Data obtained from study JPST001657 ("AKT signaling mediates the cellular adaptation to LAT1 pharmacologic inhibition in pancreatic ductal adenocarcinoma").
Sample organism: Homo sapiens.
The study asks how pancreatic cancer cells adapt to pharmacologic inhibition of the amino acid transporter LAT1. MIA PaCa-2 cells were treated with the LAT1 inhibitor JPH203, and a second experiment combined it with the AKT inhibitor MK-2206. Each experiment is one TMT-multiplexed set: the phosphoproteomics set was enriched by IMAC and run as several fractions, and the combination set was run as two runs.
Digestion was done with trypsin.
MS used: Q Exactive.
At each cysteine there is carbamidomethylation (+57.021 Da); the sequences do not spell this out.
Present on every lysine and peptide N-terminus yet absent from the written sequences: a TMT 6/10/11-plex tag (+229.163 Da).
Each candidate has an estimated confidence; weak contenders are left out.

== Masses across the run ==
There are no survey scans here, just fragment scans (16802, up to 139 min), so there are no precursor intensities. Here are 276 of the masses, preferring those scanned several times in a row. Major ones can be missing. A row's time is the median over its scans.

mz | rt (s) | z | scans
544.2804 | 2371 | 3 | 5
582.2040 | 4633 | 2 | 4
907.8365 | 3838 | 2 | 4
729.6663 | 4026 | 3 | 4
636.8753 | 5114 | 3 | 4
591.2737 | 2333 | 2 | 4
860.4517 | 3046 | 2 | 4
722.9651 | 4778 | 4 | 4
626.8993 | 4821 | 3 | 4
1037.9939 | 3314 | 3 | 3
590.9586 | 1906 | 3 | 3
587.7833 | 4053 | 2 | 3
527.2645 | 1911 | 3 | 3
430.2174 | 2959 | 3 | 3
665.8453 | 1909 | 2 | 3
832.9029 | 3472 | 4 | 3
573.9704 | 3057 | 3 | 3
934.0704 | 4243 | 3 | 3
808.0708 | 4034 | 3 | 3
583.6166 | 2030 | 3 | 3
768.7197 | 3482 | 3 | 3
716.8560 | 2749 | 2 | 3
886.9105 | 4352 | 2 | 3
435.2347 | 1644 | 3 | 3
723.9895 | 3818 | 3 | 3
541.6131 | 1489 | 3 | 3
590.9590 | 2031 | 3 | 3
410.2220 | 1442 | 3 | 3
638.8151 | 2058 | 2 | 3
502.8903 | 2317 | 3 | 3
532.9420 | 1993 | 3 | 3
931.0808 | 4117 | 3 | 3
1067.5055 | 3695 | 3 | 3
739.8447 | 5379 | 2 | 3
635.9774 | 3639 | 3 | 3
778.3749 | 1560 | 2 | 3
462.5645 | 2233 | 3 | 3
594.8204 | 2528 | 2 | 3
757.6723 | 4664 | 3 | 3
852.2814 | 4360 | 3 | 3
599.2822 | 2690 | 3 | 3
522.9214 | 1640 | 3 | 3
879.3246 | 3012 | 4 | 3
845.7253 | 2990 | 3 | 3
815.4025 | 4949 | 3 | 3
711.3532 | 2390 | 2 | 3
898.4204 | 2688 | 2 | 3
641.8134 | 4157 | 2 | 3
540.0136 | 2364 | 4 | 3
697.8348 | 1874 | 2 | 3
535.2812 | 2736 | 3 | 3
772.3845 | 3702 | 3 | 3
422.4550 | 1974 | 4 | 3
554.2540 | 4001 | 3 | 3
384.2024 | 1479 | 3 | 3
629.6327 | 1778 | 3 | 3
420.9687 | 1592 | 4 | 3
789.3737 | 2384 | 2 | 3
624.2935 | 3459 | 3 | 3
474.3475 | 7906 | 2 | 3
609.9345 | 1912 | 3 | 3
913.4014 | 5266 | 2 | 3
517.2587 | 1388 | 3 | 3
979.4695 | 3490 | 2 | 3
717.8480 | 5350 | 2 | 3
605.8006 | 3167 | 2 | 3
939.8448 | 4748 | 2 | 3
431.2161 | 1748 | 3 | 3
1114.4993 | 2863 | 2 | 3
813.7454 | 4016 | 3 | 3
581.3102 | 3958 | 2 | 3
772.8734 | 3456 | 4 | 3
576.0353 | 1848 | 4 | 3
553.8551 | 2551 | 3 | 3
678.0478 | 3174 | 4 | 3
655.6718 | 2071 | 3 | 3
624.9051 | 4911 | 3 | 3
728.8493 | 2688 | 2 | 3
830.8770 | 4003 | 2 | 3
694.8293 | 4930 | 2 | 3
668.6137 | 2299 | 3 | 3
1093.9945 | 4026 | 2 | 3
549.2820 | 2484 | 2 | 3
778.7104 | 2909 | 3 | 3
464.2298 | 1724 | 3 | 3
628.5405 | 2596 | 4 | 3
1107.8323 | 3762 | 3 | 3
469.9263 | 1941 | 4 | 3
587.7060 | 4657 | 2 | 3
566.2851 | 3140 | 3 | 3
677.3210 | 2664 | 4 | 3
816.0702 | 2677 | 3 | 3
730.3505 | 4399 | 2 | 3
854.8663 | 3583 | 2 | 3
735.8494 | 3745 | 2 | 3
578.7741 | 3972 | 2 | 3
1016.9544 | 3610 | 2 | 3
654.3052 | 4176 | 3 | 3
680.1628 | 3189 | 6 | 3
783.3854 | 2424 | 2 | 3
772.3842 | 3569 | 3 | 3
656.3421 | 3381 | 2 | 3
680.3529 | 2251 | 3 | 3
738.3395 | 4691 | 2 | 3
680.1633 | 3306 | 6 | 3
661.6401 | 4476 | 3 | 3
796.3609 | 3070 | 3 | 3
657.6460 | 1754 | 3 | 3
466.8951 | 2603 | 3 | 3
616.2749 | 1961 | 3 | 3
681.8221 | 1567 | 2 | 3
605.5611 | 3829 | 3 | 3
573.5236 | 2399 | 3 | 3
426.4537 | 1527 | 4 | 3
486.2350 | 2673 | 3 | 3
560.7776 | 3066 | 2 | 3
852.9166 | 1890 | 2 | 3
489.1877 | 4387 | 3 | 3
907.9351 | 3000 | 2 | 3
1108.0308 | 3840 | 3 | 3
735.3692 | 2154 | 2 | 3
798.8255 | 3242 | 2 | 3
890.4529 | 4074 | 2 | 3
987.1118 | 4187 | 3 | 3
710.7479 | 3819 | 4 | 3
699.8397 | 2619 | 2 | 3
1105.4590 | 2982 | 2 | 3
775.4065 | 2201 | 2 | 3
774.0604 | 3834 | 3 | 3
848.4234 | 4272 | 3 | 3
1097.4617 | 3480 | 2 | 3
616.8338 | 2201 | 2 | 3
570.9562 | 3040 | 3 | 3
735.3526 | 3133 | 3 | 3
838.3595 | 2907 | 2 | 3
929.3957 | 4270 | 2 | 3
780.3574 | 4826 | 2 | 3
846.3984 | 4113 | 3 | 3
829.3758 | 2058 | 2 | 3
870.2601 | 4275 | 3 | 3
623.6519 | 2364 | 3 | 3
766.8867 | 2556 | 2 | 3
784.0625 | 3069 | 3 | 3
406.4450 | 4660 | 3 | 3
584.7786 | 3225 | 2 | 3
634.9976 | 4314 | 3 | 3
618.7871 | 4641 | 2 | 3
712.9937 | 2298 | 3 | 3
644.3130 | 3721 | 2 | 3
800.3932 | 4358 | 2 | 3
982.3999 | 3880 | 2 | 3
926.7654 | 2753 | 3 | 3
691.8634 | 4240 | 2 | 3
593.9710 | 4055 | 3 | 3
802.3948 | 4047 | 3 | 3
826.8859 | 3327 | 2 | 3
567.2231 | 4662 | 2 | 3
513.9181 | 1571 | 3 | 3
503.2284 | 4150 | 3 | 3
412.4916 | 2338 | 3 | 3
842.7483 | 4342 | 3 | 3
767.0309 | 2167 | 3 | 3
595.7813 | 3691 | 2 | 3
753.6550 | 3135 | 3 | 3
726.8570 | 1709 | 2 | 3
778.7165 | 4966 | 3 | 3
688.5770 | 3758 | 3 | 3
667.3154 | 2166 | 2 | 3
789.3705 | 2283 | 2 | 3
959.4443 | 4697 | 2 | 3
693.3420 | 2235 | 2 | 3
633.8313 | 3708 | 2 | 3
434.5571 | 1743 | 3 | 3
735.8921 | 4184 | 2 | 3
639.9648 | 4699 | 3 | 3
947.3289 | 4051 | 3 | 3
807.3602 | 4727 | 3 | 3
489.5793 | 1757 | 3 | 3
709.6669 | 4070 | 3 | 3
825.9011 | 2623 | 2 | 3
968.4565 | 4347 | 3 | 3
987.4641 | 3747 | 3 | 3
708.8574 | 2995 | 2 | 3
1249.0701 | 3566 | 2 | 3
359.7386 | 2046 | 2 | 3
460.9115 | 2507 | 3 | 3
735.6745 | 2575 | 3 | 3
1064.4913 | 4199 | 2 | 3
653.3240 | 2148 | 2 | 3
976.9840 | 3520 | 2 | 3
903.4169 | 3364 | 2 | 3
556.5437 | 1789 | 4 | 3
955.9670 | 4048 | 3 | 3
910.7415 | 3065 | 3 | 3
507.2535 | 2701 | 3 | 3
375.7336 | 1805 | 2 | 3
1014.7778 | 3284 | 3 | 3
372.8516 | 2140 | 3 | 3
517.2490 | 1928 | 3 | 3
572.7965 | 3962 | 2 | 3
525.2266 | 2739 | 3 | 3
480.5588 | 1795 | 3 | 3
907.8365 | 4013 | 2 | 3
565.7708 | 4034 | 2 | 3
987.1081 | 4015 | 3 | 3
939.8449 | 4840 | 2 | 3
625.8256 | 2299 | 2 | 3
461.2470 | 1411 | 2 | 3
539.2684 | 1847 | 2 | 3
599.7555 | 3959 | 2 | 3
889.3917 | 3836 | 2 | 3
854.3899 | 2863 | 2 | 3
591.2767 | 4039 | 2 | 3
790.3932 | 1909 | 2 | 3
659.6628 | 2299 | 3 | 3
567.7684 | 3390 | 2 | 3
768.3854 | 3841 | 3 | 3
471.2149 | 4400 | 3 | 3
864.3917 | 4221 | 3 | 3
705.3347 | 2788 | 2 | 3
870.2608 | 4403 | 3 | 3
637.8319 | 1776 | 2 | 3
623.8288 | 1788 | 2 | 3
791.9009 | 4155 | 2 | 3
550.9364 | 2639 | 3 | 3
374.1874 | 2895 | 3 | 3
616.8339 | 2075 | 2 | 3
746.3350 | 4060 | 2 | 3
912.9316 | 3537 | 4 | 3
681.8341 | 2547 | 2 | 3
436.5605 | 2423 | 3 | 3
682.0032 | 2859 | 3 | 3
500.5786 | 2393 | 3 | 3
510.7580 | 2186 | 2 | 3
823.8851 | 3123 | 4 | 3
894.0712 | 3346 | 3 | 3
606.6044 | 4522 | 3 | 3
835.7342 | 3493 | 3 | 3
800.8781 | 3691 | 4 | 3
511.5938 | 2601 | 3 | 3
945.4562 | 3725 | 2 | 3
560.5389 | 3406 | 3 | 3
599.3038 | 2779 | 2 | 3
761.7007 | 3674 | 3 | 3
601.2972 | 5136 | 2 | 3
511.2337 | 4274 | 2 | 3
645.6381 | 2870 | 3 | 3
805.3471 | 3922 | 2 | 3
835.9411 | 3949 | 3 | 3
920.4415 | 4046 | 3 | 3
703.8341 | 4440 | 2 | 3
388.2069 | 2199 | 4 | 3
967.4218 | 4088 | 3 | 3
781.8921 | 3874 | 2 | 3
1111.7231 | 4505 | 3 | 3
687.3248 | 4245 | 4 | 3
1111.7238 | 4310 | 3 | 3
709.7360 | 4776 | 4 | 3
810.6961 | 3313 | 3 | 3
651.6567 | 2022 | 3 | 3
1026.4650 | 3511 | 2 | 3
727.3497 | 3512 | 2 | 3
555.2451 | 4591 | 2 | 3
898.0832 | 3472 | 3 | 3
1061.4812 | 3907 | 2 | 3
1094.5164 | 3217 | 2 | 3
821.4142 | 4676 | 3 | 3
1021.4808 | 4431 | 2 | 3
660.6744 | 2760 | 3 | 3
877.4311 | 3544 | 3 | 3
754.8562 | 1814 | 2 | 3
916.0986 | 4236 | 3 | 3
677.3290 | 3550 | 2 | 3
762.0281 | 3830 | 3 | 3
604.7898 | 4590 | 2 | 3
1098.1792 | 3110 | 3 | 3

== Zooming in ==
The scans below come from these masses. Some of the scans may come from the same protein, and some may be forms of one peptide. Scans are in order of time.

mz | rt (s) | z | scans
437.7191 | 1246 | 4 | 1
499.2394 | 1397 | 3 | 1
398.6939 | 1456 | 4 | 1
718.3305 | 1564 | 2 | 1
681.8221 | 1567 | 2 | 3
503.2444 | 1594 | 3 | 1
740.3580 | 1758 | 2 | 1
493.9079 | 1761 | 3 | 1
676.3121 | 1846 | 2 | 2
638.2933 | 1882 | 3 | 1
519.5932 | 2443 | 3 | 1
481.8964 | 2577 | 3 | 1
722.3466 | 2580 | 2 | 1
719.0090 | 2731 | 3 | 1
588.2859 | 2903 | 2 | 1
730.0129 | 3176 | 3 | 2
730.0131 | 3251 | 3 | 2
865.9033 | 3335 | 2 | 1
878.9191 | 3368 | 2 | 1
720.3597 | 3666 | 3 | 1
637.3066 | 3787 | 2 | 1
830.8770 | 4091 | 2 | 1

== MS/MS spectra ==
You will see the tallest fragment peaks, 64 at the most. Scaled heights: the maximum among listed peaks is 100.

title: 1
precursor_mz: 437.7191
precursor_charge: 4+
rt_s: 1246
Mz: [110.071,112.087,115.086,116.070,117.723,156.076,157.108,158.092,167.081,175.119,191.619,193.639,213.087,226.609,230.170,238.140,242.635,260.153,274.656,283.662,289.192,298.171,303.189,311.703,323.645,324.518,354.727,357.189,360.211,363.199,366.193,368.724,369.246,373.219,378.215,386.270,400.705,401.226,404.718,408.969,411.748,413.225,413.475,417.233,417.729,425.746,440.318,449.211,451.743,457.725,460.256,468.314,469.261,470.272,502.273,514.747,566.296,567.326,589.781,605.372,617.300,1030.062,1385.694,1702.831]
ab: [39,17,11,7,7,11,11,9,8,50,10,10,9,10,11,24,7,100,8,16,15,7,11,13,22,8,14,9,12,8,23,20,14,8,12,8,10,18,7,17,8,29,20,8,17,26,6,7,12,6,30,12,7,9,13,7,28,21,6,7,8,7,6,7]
Marked peaks:
- y1, 175.119
- y4²⁺, 260.153
- y6²⁺, 366.193
- b1, 386.270
- b1²⁺, 193.639
- b3²⁺, 311.703
- b4²⁺, 368.724
- b5²⁺, 425.746
- y1-H2O, 157.108
- y1-NH3, 158.092
- y3-NH3, 401.226
- y4-NH3, 502.273
- y5-NH3, 617.300
- y6-H2O²⁺, 357.189
- y7-H3PO4²⁺, 400.705
- y8-H3PO4²⁺, 457.725
- y9-H3PO4²⁺, 514.747
- b2-NH3, 468.314
- b3-NH3, 605.372
- b3-NH3²⁺, 303.189
- b4-NH3²⁺, 360.211
- b5-NH3²⁺, 417.233
- b6-H3PO4²⁺, 460.256
- b8-H3PO4²⁺, 566.296
- parent-H3PO4⁴⁺, 413.225
- internal PD, 213.087
- Imm-H, 110.071
- Imm-R-NH3, 112.087
- intact tag, 230.170
- parent-H3PO4⁴⁺ isotope, 413.475
Peptide matches:
- RVHNNS[Phospho]PDTSRR, 0.99

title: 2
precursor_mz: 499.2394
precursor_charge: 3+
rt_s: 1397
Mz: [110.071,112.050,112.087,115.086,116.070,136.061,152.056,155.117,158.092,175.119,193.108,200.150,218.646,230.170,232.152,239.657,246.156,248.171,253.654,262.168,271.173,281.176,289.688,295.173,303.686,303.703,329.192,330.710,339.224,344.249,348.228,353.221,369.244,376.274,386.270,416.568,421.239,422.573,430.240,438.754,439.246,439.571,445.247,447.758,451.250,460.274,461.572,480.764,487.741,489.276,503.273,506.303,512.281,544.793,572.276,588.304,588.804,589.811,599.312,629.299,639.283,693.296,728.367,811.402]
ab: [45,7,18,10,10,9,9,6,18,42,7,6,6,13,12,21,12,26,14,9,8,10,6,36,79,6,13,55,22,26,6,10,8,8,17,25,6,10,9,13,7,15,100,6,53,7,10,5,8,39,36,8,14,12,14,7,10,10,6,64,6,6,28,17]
Marked peaks:
- y1, 175.119
- y2, 246.156
- y7, 693.296
- b1, 386.270
- b2²⁺, 262.168
- b7²⁺, 487.741
- y1-NH3, 158.092
- y3-CH4SO, 329.192
- y6-CH4SO, 572.276
- y7-CH4SO, 629.299
- y8-CH4SO, 728.367
- b2-NH3, 506.303
- b2-NH3²⁺, 253.654
- b3-H3PO4²⁺, 303.686
- b4-H3PO4²⁺, 353.221
- b7-H3PO4²⁺, 438.754
- b8-H3PO4²⁺, 503.273
- Imm-H, 110.071
- Imm-R-NH3, 112.087
- intact tag, 230.170
Peptide matches:
- RHT[Phospho]VGGGEM[Oxidation]AR, 0.99

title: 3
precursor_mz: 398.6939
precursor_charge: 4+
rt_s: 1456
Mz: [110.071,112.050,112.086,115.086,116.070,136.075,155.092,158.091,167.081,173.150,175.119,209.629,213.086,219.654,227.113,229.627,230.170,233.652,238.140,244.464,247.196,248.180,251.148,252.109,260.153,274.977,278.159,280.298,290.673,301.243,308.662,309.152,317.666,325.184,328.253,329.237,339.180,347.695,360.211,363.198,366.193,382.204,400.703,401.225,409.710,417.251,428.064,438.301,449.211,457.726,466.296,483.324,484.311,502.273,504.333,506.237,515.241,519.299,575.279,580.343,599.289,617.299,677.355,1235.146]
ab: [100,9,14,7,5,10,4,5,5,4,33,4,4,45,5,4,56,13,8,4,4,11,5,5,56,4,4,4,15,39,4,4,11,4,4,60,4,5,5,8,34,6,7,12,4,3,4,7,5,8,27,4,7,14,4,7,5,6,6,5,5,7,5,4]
Against scan 1, this peptide measures about 156.10 Da lighter. Shared peaks include scan 1's y1, y4²⁺ and y6²⁺. Shifted by that mass, divided by the ion's charge: scan 1's b3²⁺ to 233.652 (b2²⁺ here), b4²⁺ to 290.673 (b3²⁺ here), b5²⁺ to 347.695 (b4²⁺ here).
Marked peaks:
- y1, 175.119
- y3²⁺, 209.629
- y4, 519.299
- y4²⁺, 260.153
- y5²⁺, 317.666
- y6²⁺, 366.193
- y6³⁺, 244.464
- b1, 329.237
- b2, 466.296
- b2²⁺, 233.652
- b3, 580.343
- b3²⁺, 290.673
- b4²⁺, 347.695
- y1-NH3, 158.091
- y3-NH3, 401.225
- y4-NH3, 502.273
- y4-H2O²⁺, 251.148
- y5-NH3, 617.299
- y5-H2O²⁺, 308.662
- y5-NH3²⁺, 309.152
- y7-H3PO4²⁺, 400.703
- y8-H3PO4²⁺, 457.726
- b4-NH3, 677.355
- b4-NH3²⁺, 339.180
- b5-H3PO4²⁺, 382.204
- a1, 301.243
- a2, 438.301
- internal PD, 213.086
- internal HN, 252.109
- Imm-H, 110.071
- Imm-R-NH3, 112.086
- intact tag, 230.170
Peptide matches:
- VHNNS[Phospho]PDTSRR, 0.99

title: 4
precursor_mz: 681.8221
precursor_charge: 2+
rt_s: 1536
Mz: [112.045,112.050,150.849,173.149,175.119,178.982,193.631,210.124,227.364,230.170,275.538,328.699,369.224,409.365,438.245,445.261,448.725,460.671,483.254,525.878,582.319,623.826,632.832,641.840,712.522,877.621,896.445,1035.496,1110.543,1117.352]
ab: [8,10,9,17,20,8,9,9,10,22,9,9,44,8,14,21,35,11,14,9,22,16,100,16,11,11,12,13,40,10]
Marked peaks:
- y1, 175.119
- y3, 369.224
- b3, 445.261
- b4, 582.319
- y4-H3PO4, 438.245
- b8-H3PO4, 896.445
- b8-H3PO4²⁺, 448.725
- parent-H3PO4²⁺, 632.832
- intact tag, 230.170
Peptide matches:
- SGAHSSAS[Phospho]PPR, 0.98

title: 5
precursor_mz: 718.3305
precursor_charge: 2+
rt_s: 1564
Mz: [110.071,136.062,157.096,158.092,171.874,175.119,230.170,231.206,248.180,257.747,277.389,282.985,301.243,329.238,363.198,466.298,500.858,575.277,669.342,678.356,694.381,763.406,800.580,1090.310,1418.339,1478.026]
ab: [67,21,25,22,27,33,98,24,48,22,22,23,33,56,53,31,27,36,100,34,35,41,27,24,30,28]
Compared with scan 3, the neutral mass is about 156.10 Da lighter. The peaks in common include scan 3's b1, b2 and y1. Moved by the same mass: that scan's y4 to 363.198 (y3 here).
Marked peaks:
- y1, 175.119
- y3, 363.198
- y5, 575.277
- b1, 329.238
- b2, 466.298
- b4, 694.381
- y1-NH3, 158.092
- b5-H3PO4, 763.406
- a1, 301.243
- parent-H3PO4²⁺, 669.342
- Imm-H, 110.071
- intact tag, 230.170
Peptide matches:
- VHNNS[Phospho]PDTSR, 0.99

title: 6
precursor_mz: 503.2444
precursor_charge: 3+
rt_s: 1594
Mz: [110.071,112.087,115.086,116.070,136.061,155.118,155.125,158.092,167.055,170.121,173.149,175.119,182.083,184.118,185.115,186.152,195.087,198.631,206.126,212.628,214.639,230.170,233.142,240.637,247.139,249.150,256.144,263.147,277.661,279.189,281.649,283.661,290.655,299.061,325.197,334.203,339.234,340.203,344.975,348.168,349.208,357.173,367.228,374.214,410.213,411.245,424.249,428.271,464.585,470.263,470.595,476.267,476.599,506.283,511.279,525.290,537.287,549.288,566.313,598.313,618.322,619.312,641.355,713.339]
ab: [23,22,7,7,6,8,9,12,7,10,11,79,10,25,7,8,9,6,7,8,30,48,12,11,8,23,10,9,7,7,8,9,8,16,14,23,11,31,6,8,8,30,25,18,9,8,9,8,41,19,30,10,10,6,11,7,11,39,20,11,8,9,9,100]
Marked peaks:
- y1, 175.119
- y3, 428.271
- y3²⁺, 214.639
- b1, 367.228
- b1²⁺, 184.118
- b2, 424.249
- b2²⁺, 212.628
- b3, 511.279
- b3²⁺, 256.144
- b4, 598.313
- b5, 713.339
- b5²⁺, 357.173
- y1-NH3, 158.092
- y3-NH3, 411.245
- y3-NH3²⁺, 206.126
- y4-H3PO4²⁺, 249.150
- y6-H3PO4²⁺, 349.208
- b3-H2O²⁺, 247.139
- b4-H2O²⁺, 290.655
- b5-H2O²⁺, 348.168
- b10-H3PO4²⁺, 618.322
- a1, 339.234
- Imm-H, 110.071
- Imm-R-NH3, 112.087
- intact tag, 230.170
Peptide matches:
- HGSSDISS[Phospho]PRR, 0.95

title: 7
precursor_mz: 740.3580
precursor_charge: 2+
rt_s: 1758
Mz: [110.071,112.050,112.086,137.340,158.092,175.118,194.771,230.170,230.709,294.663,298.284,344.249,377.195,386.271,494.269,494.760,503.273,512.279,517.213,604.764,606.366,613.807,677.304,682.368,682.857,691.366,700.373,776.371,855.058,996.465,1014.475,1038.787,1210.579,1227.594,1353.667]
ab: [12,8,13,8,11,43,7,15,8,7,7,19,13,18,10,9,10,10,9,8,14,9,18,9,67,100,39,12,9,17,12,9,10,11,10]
Compared with scan 2, the neutral mass is about 15.99 Da lighter. The peaks in common include that scan's b1 and y1. Shifted by that mass: scan 2's y7 to 677.304.
Marked peaks:
- y1, 175.118
- y3, 377.195
- y7, 677.304
- y8, 776.371
- b1, 386.271
- y1-NH3, 158.092
- y10-H3PO4, 996.465
- b3-H3PO4, 606.366
- b8-H3PO4²⁺, 503.273
- parent-H3PO4²⁺, 691.366
- Imm-H, 110.071
- Imm-R-NH3, 112.086
- intact tag, 230.170
Peptide matches:
- RHT[Phospho]VGGGEMAR, 0.99

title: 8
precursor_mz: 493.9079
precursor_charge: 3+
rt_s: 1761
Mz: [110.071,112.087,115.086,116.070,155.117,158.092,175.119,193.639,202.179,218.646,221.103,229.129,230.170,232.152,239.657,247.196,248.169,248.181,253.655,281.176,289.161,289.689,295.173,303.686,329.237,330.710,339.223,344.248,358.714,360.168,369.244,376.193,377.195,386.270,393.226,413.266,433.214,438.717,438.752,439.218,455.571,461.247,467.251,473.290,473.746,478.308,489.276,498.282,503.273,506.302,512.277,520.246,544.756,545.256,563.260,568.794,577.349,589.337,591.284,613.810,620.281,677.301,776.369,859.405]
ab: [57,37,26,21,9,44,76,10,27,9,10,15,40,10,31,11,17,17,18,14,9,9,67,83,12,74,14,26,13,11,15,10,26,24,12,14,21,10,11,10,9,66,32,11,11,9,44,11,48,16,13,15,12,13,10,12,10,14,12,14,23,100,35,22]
The same neutral mass as scan 7, at another charge and at about the same time. Shared peaks include scan 7's b1, y1, y3, y7 and y8.
Marked peaks:
- y1, 175.119
- y3, 377.195
- y5, 563.260
- y6, 620.281
- y7, 677.301
- y8, 776.369
- b1, 386.270
- b1²⁺, 193.639
- y1-NH3, 158.092
- y2-NH3, 229.129
- y3-NH3, 360.168
- y9-H3PO4, 859.405
- b2-NH3, 506.302
- b2-NH3²⁺, 253.655
- b3-H3PO4²⁺, 303.686
- b7-H3PO4²⁺, 438.752
- b8-H3PO4²⁺, 503.273
- b9-H3PO4²⁺, 568.794
- parent-H3PO4³⁺, 461.247
- Imm-H, 110.071
- Imm-R-NH3, 112.087
- intact tag, 230.170
Peptide matches:
- RHT[Phospho]VGGGEMAR, 0.99

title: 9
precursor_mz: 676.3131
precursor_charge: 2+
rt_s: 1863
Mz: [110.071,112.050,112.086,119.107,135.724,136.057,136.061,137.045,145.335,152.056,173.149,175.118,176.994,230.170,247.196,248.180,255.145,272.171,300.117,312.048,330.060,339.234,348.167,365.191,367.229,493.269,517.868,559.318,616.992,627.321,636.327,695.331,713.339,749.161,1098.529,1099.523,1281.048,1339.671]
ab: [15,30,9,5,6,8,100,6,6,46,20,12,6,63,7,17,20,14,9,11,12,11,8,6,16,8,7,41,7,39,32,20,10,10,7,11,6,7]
Relative to scan 6, the neutral mass is about 156.10 Da lighter. Recurring here: that scan's b1 and y1. Moved by the same mass: scan 6's y3 to 272.171 (y2 here).
Marked peaks:
- y1, 175.118
- y2, 272.171
- y5, 559.318
- b1, 367.229
- y2-NH3, 255.145
- b3-H3PO4, 493.269
- b5-H3PO4, 695.331
- b5-H3PO4²⁺, 348.167
- a1, 339.234
- parent-H3PO4²⁺, 627.321
- Imm-H, 110.071
- Imm-R-NH3, 112.086
- intact tag, 230.170
Peptide matches:
- HGS[Phospho]SDISSPR, 0.80
- HGSS[Phospho]DISSPR, 0.15

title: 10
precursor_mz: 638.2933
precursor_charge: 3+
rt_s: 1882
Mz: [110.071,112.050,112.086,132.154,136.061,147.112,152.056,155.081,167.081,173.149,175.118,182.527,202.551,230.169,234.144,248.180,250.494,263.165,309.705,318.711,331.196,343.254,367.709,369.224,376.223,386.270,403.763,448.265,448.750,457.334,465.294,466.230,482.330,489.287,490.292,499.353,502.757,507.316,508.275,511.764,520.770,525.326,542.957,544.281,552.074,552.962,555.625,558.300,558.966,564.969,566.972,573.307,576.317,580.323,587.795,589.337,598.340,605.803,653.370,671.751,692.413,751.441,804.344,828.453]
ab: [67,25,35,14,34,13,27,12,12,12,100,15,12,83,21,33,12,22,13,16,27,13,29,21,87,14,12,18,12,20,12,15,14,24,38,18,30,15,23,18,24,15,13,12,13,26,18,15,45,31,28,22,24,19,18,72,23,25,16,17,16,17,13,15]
Marked peaks:
- y1, 175.118
- y4, 525.326
- y4²⁺, 263.165
- b1, 343.254
- b2, 499.353
- b3²⁺, 318.711
- b4, 751.441
- b4²⁺, 376.223
- y4-H2O, 507.316
- b2-NH3, 482.330
- b3-H2O²⁺, 309.705
- b4-NH3²⁺, 367.709
- b7-H3PO4²⁺, 511.764
- Imm-H, 110.071
- Imm-R-NH3, 112.086
- intact tag, 230.169
Peptide matches:
- IRHDSS[Phospho]DTS[Phospho]PPRR, 0.40
- IRHDSSDT[Phospho]S[Phospho]PPRR, 0.25
- IRHDS[Phospho]SDTS[Phospho]PPRR, 0.25

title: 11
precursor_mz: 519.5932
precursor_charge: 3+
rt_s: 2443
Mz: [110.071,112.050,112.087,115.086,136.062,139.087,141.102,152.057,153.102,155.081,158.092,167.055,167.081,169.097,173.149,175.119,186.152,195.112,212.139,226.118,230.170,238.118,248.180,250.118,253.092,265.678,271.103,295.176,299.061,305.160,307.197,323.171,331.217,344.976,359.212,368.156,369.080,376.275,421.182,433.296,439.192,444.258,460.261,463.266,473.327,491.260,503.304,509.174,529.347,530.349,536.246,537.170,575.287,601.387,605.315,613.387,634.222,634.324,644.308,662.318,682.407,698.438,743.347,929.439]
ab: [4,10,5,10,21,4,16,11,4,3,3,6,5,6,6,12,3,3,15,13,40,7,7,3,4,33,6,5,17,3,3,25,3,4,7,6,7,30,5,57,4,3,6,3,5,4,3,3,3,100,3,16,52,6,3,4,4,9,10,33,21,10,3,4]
Marked peaks:
- y1, 376.275
- y2, 433.296
- y3, 530.349
- y3²⁺, 265.678
- b1, 359.212
- b2, 460.261
- b3, 575.287
- b4, 662.318
- y4-H3PO4, 613.387
- y4-H3PO4²⁺, 307.197
- b4-H2O, 644.308
- b7-H3PO4, 929.439
- a1, 331.217
- a4, 634.324
- internal PG, 155.081
- intact tag, 230.170
Peptide matches:
- ETDSPST[Phospho]PGK, 0.95
- ETDSPS[Phospho]TPGK, 0.05

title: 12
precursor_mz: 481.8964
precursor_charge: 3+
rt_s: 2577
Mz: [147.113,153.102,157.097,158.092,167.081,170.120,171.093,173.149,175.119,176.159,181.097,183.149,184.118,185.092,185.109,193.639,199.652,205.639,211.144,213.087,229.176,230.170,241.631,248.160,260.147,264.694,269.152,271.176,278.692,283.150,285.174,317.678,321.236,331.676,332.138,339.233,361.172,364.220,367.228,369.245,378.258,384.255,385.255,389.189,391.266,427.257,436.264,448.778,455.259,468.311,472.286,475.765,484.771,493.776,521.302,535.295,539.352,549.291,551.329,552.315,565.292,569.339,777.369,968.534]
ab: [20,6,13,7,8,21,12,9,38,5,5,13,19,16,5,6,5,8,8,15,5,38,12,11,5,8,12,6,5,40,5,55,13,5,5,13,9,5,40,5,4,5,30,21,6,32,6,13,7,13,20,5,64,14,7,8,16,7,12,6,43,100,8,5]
Marked peaks:
- y1, 175.119
- y3, 385.255
- y4, 472.286
- y5, 569.339
- y5²⁺, 285.174
- b1, 367.228
- b1²⁺, 184.118
- b2²⁺, 241.631
- b3²⁺, 332.138
- y1-NH3, 158.092
- y2-NH3, 271.176
- y4-NH3, 455.259
- y5-H2O, 551.329
- y5-NH3, 552.315
- b3-H3PO4, 565.292
- b3-H3PO4²⁺, 283.150
- b4-H3PO4²⁺, 331.676
- b5-H3PO4, 777.369
- b5-H3PO4²⁺, 389.189
- a1, 339.233
- internal PS-CO, 157.097
- internal PS-H2O, 167.081
- internal PL-CO, 183.149
- internal PS, 185.092
- internal PL, 211.144
- internal PD, 213.087
- intact tag, 230.170
Peptide matches:
- HDT[Phospho]PDPSPLR, 0.90

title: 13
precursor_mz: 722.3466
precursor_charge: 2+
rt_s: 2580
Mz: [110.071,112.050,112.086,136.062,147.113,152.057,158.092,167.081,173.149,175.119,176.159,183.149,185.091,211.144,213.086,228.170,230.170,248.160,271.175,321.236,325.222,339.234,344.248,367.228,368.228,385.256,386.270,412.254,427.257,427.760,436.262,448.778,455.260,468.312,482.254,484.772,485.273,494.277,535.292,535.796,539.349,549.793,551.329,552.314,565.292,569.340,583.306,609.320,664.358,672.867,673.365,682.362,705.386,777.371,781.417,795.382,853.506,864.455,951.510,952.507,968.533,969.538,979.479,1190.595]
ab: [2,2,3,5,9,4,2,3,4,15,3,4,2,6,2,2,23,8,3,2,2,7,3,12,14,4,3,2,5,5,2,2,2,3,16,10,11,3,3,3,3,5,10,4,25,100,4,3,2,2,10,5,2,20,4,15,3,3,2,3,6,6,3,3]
The same neutral mass as scan 12, at another charge and at about the same time. Shared peaks include that scan's b1, y1, y3 and y5.
Marked peaks:
- y1, 175.119
- y3, 385.256
- y5, 569.340
- y7, 781.417
- b1, 367.228
- b2, 482.254
- y1-NH3, 158.092
- y2-NH3, 271.175
- y3-NH3, 368.228
- y4-NH3, 455.260
- y5-H2O, 551.329
- y5-NH3, 552.314
- y8-H3PO4, 864.455
- y9-H3PO4, 979.479
- b3-H3PO4, 565.292
- b5-H3PO4, 777.371
- a1, 339.234
- internal PS-H2O, 167.081
- internal PL-CO, 183.149
- internal PS, 185.091
- internal PL, 211.144
- internal PD, 213.086
- Imm-H, 110.071
- Imm-R-NH3, 112.086
- intact tag, 230.170
Peptide matches:
- HDT[Phospho]PDPSPLR, 0.99

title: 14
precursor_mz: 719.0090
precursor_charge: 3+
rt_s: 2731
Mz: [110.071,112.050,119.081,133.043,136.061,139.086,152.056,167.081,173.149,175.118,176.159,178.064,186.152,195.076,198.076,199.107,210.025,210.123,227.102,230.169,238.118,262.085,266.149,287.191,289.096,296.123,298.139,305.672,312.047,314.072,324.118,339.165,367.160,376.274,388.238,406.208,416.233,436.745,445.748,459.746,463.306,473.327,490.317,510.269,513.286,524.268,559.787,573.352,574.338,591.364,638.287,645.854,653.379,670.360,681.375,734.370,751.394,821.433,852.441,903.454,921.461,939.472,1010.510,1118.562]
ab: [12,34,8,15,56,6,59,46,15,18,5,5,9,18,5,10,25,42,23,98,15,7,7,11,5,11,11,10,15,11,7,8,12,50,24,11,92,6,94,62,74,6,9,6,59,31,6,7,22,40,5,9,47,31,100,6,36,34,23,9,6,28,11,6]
Marked peaks:
- y1, 376.274
- y2, 463.306
- y3, 591.364
- y4, 751.394
- y5, 852.441
- y6, 939.472
- y7, 1010.510
- b1, 287.191
- b2, 416.233
- b3, 513.286
- b5, 681.375
- y3-H2O, 573.352
- y3-NH3, 574.338
- y4-NH3, 734.370
- y6-H2O, 921.461
- b7-H3PO4, 821.433
- b10-H3PO4, 1118.562
- a2, 388.238
- a5, 653.379
- internal PPA, 266.149
- internal PEA, 298.139
- Imm-C(cam), 133.043
- intact tag, 230.169
Peptide matches:
- GEPPAAS[Phospho]PEASTCQSK, 0.99

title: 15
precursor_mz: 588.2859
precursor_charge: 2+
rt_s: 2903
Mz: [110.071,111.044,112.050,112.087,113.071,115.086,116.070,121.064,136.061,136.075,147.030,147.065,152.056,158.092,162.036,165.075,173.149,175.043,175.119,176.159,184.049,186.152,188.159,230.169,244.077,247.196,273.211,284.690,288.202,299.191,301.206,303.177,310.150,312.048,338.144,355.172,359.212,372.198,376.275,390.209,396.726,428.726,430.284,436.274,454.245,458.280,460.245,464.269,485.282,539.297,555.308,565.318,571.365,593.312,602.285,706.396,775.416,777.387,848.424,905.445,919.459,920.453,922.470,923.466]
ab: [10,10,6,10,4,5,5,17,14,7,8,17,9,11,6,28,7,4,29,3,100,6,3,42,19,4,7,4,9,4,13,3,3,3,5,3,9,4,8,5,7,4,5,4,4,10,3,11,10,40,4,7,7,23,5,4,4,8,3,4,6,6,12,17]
Marked peaks:
- y1, 175.119
- y2, 303.177
- b1, 301.206
- b2, 464.269
- b3, 593.312
- b4, 706.396
- y1-NH3, 158.092
- y3-H3PO4, 372.198
- y4-H3PO4, 485.282
- y6-H3PO4, 777.387
- b5-H3PO4, 775.416
- a1, 273.211
- a2, 436.274
- a3, 565.318
- parent-H3PO4²⁺, 539.297
- Imm-R-NH3, 112.087
- Imm-Y, 136.075
- intact tag, 230.169
Peptide matches:
- AYELS[Phospho]QR, 0.99

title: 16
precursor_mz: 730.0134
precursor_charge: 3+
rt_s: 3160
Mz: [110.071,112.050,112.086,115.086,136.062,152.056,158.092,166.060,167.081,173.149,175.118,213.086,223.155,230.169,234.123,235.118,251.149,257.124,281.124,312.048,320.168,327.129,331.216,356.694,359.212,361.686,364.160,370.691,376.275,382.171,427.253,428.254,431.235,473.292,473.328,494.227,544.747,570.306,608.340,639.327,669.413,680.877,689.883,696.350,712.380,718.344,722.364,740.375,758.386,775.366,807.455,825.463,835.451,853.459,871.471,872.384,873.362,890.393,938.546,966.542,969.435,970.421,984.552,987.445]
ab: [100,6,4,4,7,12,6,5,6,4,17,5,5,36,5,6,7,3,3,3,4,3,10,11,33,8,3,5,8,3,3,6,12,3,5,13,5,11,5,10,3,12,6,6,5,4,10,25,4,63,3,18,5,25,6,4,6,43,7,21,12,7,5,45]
Marked peaks:
- y1, 175.118
- y4, 431.235
- y7, 718.344
- y8, 775.366
- y9, 890.393
- y10, 987.445
- y10²⁺, 494.227
- b1, 359.212
- b3, 570.306
- y1-NH3, 158.092
- y9-H2O, 872.384
- y9-NH3, 873.362
- y10-H2O, 969.435
- y10-NH3, 970.421
- b4-H3PO4, 639.327
- b5-H3PO4, 740.375
- b6-H3PO4, 853.459
- b7-H3PO4, 966.542
- a1, 331.216
- internal PN[Deamidated], 213.086
- internal LH-CO, 223.155
- internal HP, 235.118
- internal LH, 251.149
- internal QGA, 257.124
- internal PN[Deamidated]GG, 327.129
- Imm-H, 110.071
- Imm-R-NH3, 112.086
- intact tag, 230.169
Peptide matches:
- EPNS[Phospho]TILHPN[Deamidated]GGTEQGAR, 0.90

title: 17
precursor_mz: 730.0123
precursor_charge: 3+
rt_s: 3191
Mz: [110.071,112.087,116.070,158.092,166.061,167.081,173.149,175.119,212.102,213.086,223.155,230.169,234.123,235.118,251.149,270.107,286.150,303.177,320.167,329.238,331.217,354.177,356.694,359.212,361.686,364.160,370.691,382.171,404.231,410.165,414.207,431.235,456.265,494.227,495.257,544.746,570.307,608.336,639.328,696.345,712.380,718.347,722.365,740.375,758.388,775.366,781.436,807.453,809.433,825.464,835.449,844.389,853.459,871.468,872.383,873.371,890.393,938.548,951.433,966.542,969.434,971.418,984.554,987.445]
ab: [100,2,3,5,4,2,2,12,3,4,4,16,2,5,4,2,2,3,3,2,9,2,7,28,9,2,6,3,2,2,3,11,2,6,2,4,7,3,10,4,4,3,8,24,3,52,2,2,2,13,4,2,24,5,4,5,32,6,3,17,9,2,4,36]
The same precursor as scan 16. A modification may sit on another residue here, which would move the fragments between the two sites. Shared peaks include that scan's b3, y1, y4, y7, y8, y9, y10 and y10²⁺.
Marked peaks:
- y1, 175.119
- y3, 303.177
- y4, 431.235
- y7, 718.347
- y8, 775.366
- y9, 890.393
- y10, 987.445
- y10²⁺, 494.227
- b1, 359.212
- b2, 456.265
- b3, 570.307
- b6, 951.433
- y1-NH3, 158.092
- y3-NH3, 286.150
- y4-NH3, 414.207
- y9-H2O, 872.383
- y9-NH3, 873.371
- y10-H2O, 969.434
- b4-H2O, 639.328
- b5-H3PO4, 740.375
- b6-H3PO4, 853.459
- b7-H3PO4, 966.542
- a1, 331.217
- internal PN, 212.102
- internal PN[Deamidated], 213.086
- internal LH-CO, 223.155
- internal HP, 235.118
- internal LH, 251.149
- internal PN[Deamidated]G, 270.107
- Imm-H, 110.071
- Imm-R-NH3, 112.087
- intact tag, 230.169
Peptide matches:
- EPNST[Phospho]ILHPN[Deamidated]GGTEQGAR, 0.90

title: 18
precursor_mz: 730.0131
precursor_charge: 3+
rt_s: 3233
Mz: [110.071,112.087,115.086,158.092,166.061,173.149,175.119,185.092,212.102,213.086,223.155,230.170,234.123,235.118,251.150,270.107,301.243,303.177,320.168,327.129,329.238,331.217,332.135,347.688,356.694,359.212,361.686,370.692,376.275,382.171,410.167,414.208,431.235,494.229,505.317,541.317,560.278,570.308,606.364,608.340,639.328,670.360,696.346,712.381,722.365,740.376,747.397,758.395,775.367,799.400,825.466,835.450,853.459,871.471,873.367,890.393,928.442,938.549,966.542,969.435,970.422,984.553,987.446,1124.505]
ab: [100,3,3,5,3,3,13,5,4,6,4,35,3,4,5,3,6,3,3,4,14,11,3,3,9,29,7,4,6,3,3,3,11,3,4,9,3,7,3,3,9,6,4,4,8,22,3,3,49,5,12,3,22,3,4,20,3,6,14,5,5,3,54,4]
The same precursor as scan 16. The peaks in common include scan 16's b1, b3, y1, y4, y8, y9, y10 and y10²⁺.
Marked peaks:
- y1, 175.119
- y3, 303.177
- y4, 431.235
- y5, 560.278
- y8, 775.367
- y9, 890.393
- y10, 987.446
- y10²⁺, 494.229
- y11, 1124.505
- b1, 359.212
- b3, 570.308
- y1-NH3, 158.092
- y4-NH3, 414.208
- y9-NH3, 873.367
- y10-H2O, 969.435
- y10-NH3, 970.422
- b4-H3PO4, 639.328
- b5-H3PO4, 740.376
- b6-H3PO4, 853.459
- b7-H3PO4, 966.542
- a1, 331.217
- internal PN[Deamidated]-CO, 185.092
- internal PN, 212.102
- internal PN[Deamidated], 213.086
- internal LH-CO, 223.155
- internal HP, 235.118
- internal LH, 251.150
- internal PN[Deamidated]G, 270.107
- internal PN[Deamidated]GG, 327.129
- Imm-H, 110.071
- Imm-R-NH3, 112.087
- intact tag, 230.170
Peptide matches:
- EPNS[Phospho]TILHPN[Deamidated]GGTEQGAR, 0.90

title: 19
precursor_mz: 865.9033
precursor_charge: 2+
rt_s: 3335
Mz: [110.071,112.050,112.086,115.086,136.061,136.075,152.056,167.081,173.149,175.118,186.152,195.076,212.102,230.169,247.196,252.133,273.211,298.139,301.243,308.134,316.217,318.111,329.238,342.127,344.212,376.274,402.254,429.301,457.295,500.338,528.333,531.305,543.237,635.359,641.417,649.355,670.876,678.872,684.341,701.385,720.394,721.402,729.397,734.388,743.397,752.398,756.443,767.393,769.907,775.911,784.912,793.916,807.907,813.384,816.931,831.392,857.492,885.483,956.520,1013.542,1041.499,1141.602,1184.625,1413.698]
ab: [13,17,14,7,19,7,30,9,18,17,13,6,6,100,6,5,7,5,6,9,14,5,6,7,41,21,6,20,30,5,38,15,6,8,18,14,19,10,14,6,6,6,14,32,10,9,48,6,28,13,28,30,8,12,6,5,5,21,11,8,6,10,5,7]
Marked peaks:
- b1, 344.212
- b2, 457.295
- b3, 528.333
- b4, 641.417
- b5, 756.443
- b6, 885.483
- b7, 956.520
- b8, 1013.542
- b9, 1141.602
- b10²⁺, 649.355
- b12-H3PO4²⁺, 734.388
- a1, 316.217
- a2, 429.301
- a3, 500.338
- a6, 857.492
- Imm-R-NH3, 112.086
- intact tag, 230.169
Peptide matches:
- NLALDEAGQRST[Phospho]M[Oxidation], 0.65
- NLALDEAGQRS[Phospho]TM[Oxidation], 0.35

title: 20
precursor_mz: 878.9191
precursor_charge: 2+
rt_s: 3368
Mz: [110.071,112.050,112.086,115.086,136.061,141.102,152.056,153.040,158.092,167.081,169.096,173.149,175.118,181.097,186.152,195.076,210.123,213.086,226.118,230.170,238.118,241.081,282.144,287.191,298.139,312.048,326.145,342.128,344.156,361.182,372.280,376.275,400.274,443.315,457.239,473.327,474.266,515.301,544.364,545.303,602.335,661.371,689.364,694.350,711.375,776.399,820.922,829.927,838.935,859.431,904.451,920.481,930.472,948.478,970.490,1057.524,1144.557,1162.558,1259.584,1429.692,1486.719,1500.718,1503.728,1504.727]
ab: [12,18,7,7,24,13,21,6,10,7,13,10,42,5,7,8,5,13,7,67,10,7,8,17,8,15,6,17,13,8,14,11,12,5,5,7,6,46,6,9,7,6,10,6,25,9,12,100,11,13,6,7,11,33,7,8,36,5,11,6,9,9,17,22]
Marked peaks:
- y1, 175.118
- y3, 361.182
- y4, 474.266
- y5, 545.303
- b1, 287.191
- b2, 400.274
- b3, 515.301
- b4, 602.335
- b5, 689.364
- b6, 776.399
- b8, 948.478
- y1-NH3, 158.092
- y3-NH3, 344.156
- y4-NH3, 457.239
- y7-H3PO4, 711.375
- y10-H3PO4, 970.490
- y11-H3PO4, 1057.524
- y12-H3PO4, 1144.557
- y13-H3PO4, 1259.584
- b7-H2O, 859.431
- b8-H2O, 930.472
- a2, 372.280
- a5, 661.371
- a8, 920.481
- parent-H3PO4²⁺, 829.927
- internal AP-CO, 141.102
- internal AP, 169.096
- Imm-R-NH3, 112.086
- intact tag, 230.170
Peptide matches:
- GLDSSSTAPS[Phospho]ALGER, 0.98

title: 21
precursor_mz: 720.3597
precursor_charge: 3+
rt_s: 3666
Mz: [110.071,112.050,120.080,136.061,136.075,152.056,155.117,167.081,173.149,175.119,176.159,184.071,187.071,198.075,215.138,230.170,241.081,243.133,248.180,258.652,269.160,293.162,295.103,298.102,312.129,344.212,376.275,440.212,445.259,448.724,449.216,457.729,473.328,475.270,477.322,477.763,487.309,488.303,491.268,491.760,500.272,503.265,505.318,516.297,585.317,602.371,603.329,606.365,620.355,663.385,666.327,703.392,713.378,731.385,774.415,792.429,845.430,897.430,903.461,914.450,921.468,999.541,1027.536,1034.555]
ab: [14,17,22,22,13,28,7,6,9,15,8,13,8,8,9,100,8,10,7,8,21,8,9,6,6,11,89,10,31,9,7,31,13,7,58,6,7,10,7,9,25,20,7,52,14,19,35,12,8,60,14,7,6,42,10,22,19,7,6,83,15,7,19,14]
Marked peaks:
- y1, 376.275
- y2, 477.322
- y3, 606.365
- y4, 663.385
- y5, 792.429
- y6, 921.468
- y7, 1034.555
- b1, 344.212
- b2, 445.259
- b3, 516.297
- b4, 603.329
- b5, 731.385
- b6, 845.430
- y5-H2O, 774.415
- y6-H2O, 903.461
- b4-H2O, 585.317
- b5-H2O, 713.378
- b7-H3PO4, 914.450
- b8-H3PO4, 1027.536
- a3, 488.303
- a5, 703.392
- internal EG, 187.071
- internal LE-CO, 215.138
- internal LE, 243.133
- intact tag, 230.170
Peptide matches:
- NTASQNS[Phospho]ILEEGETK, 0.99

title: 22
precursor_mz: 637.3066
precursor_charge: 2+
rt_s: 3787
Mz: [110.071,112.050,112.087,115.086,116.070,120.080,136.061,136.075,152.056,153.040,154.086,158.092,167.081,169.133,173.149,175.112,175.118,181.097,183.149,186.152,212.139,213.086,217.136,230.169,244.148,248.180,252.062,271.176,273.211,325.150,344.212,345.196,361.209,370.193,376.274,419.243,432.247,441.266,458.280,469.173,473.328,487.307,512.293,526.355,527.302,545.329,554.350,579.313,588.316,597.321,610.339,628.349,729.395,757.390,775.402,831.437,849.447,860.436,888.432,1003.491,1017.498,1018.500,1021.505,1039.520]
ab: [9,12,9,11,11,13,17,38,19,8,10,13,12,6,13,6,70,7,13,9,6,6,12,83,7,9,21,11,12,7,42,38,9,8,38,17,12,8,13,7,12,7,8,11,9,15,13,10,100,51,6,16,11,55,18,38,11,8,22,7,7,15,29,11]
Marked peaks:
- y1, 175.118
- y3, 419.243
- b1, 345.196
- b2, 458.280
- y1-NH3, 158.092
- y2-NH3, 271.176
- y7-H3PO4, 831.437
- b3-H3PO4, 527.302
- b4-H3PO4, 628.349
- b5-H3PO4, 757.390
- b6-H3PO4, 888.432
- parent-H3PO4²⁺, 588.316
- Imm-R-NH3, 112.087
- intact tag, 230.169
Peptide matches:
- DIS[Phospho]TEMIR, 0.65
- DIST[Phospho]EMIR, 0.30

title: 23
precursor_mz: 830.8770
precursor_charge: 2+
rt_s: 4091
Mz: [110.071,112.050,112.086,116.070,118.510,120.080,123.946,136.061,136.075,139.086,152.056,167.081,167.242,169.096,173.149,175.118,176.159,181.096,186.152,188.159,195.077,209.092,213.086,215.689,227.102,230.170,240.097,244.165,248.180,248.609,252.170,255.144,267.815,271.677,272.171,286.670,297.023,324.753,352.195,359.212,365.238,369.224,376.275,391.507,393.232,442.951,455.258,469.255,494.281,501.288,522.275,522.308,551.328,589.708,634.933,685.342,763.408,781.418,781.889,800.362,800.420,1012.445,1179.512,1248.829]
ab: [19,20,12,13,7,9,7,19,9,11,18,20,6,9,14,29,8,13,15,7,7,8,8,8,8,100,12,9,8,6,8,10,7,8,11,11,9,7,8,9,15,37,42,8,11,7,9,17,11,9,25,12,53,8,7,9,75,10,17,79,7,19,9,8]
Marked peaks:
- y1, 175.118
- y2, 272.171
- y3, 369.224
- b1, 393.232
- b2, 522.275
- b3, 685.342
- b4, 800.362
- b6, 1012.445
- y2-NH3, 255.144
- y3-NH3, 352.195
- y5-H3PO4, 551.328
- y7-H3PO4, 763.408
- a1, 365.238
- a2, 494.281
- parent-H3PO4²⁺, 781.889
- internal DP, 213.086
- Imm-R-NH3, 112.086
- Imm-Y, 136.075
- intact tag, 230.170
Peptide matches:
- YEYDPDIS[Phospho]PPR, 0.99

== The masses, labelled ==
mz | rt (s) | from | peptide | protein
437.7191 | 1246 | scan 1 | RVHNNS[Phospho]PDTSRR | BUD13
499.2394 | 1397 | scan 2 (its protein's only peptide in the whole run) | RHT[Phospho]VGGGEM[Oxidation]AR | PRR14 (rests on one peptide)
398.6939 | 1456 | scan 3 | VHNNS[Phospho]PDTSRR | BUD13
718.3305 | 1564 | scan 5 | VHNNS[Phospho]PDTSR | BUD13
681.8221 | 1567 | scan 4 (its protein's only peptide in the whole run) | SGAHSSAS[Phospho]PPR | NELFE (rests on one peptide)
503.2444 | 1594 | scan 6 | HGSSDISS[Phospho]PRR | BUD13
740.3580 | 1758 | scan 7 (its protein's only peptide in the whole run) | RHT[Phospho]VGGGEMAR | PRR14 (rests on one peptide)
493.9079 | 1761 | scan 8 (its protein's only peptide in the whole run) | RHT[Phospho]VGGGEMAR | PRR14 (rests on one peptide)
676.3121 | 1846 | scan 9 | HGS[Phospho]SDISSPR (site uncertain) | BUD13
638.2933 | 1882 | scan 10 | IRHDSS[Phospho]DTS[Phospho]PPRR (site uncertain) | BUD13
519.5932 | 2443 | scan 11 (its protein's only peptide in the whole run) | ETDSPST[Phospho]PGK (site uncertain) | RAI1 (rests on one peptide)
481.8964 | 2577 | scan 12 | HDT[Phospho]PDPSPLR | BUD13
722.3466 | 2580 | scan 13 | HDT[Phospho]PDPSPLR | BUD13
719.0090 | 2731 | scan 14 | GEPPAAS[Phospho]PEASTCQSK | SETX
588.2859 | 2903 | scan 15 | AYELS[Phospho]QR | SETX
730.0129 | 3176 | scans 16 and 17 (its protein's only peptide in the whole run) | EPNS[Phospho]TILHPN[Deamidated]GGTEQGAR | CYBRD1 (rests on one peptide)
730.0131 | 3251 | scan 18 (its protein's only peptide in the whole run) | EPNS[Phospho]TILHPN[Deamidated]GGTEQGAR | CYBRD1 (rests on one peptide)
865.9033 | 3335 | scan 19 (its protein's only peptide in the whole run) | NLALDEAGQRST[Phospho]M[Oxidation] (site uncertain) | CYBRD1 (rests on one peptide)
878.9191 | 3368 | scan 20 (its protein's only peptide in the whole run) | GLDSSSTAPS[Phospho]ALGER | PER1 (rests on one peptide)
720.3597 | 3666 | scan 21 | NTASQNS[Phospho]ILEEGETK | DLGAP5
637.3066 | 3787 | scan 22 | DIS[Phospho]TEMIR (site uncertain) | DLGAP5
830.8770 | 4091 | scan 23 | YEYDPDIS[Phospho]PPR | BUD13

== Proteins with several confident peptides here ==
- Scans 1, 3, 5, 6, 9, 10, 12, 13 and 23: 8 peptides of BUD13 homolog (BUD13, Q9BRD0). These scans cover residues 157-166, 180-192, 233-254 and 318-328 of its 619 residues.
- Scans 14 and 15: 2 peptides of Probable helicase senataxin (SETX, Q7Z333). These scans cover residues 1296-1302 and 2606-2621 of its 2677 residues.
- Scans 16, 17, 18 and 19: 2 peptides of Plasma membrane ascorbate-dependent reductase CYBRD1 (CYBRD1, Q53TN4). These scans cover residues 229-246 and 274-286 of its 286 residues.
- Scans 21 and 22: 2 peptides of Disks large-associated protein 5 (DLGAP5, Q15398). These scans cover residues 13-20 and 771-785 of its 846 residues.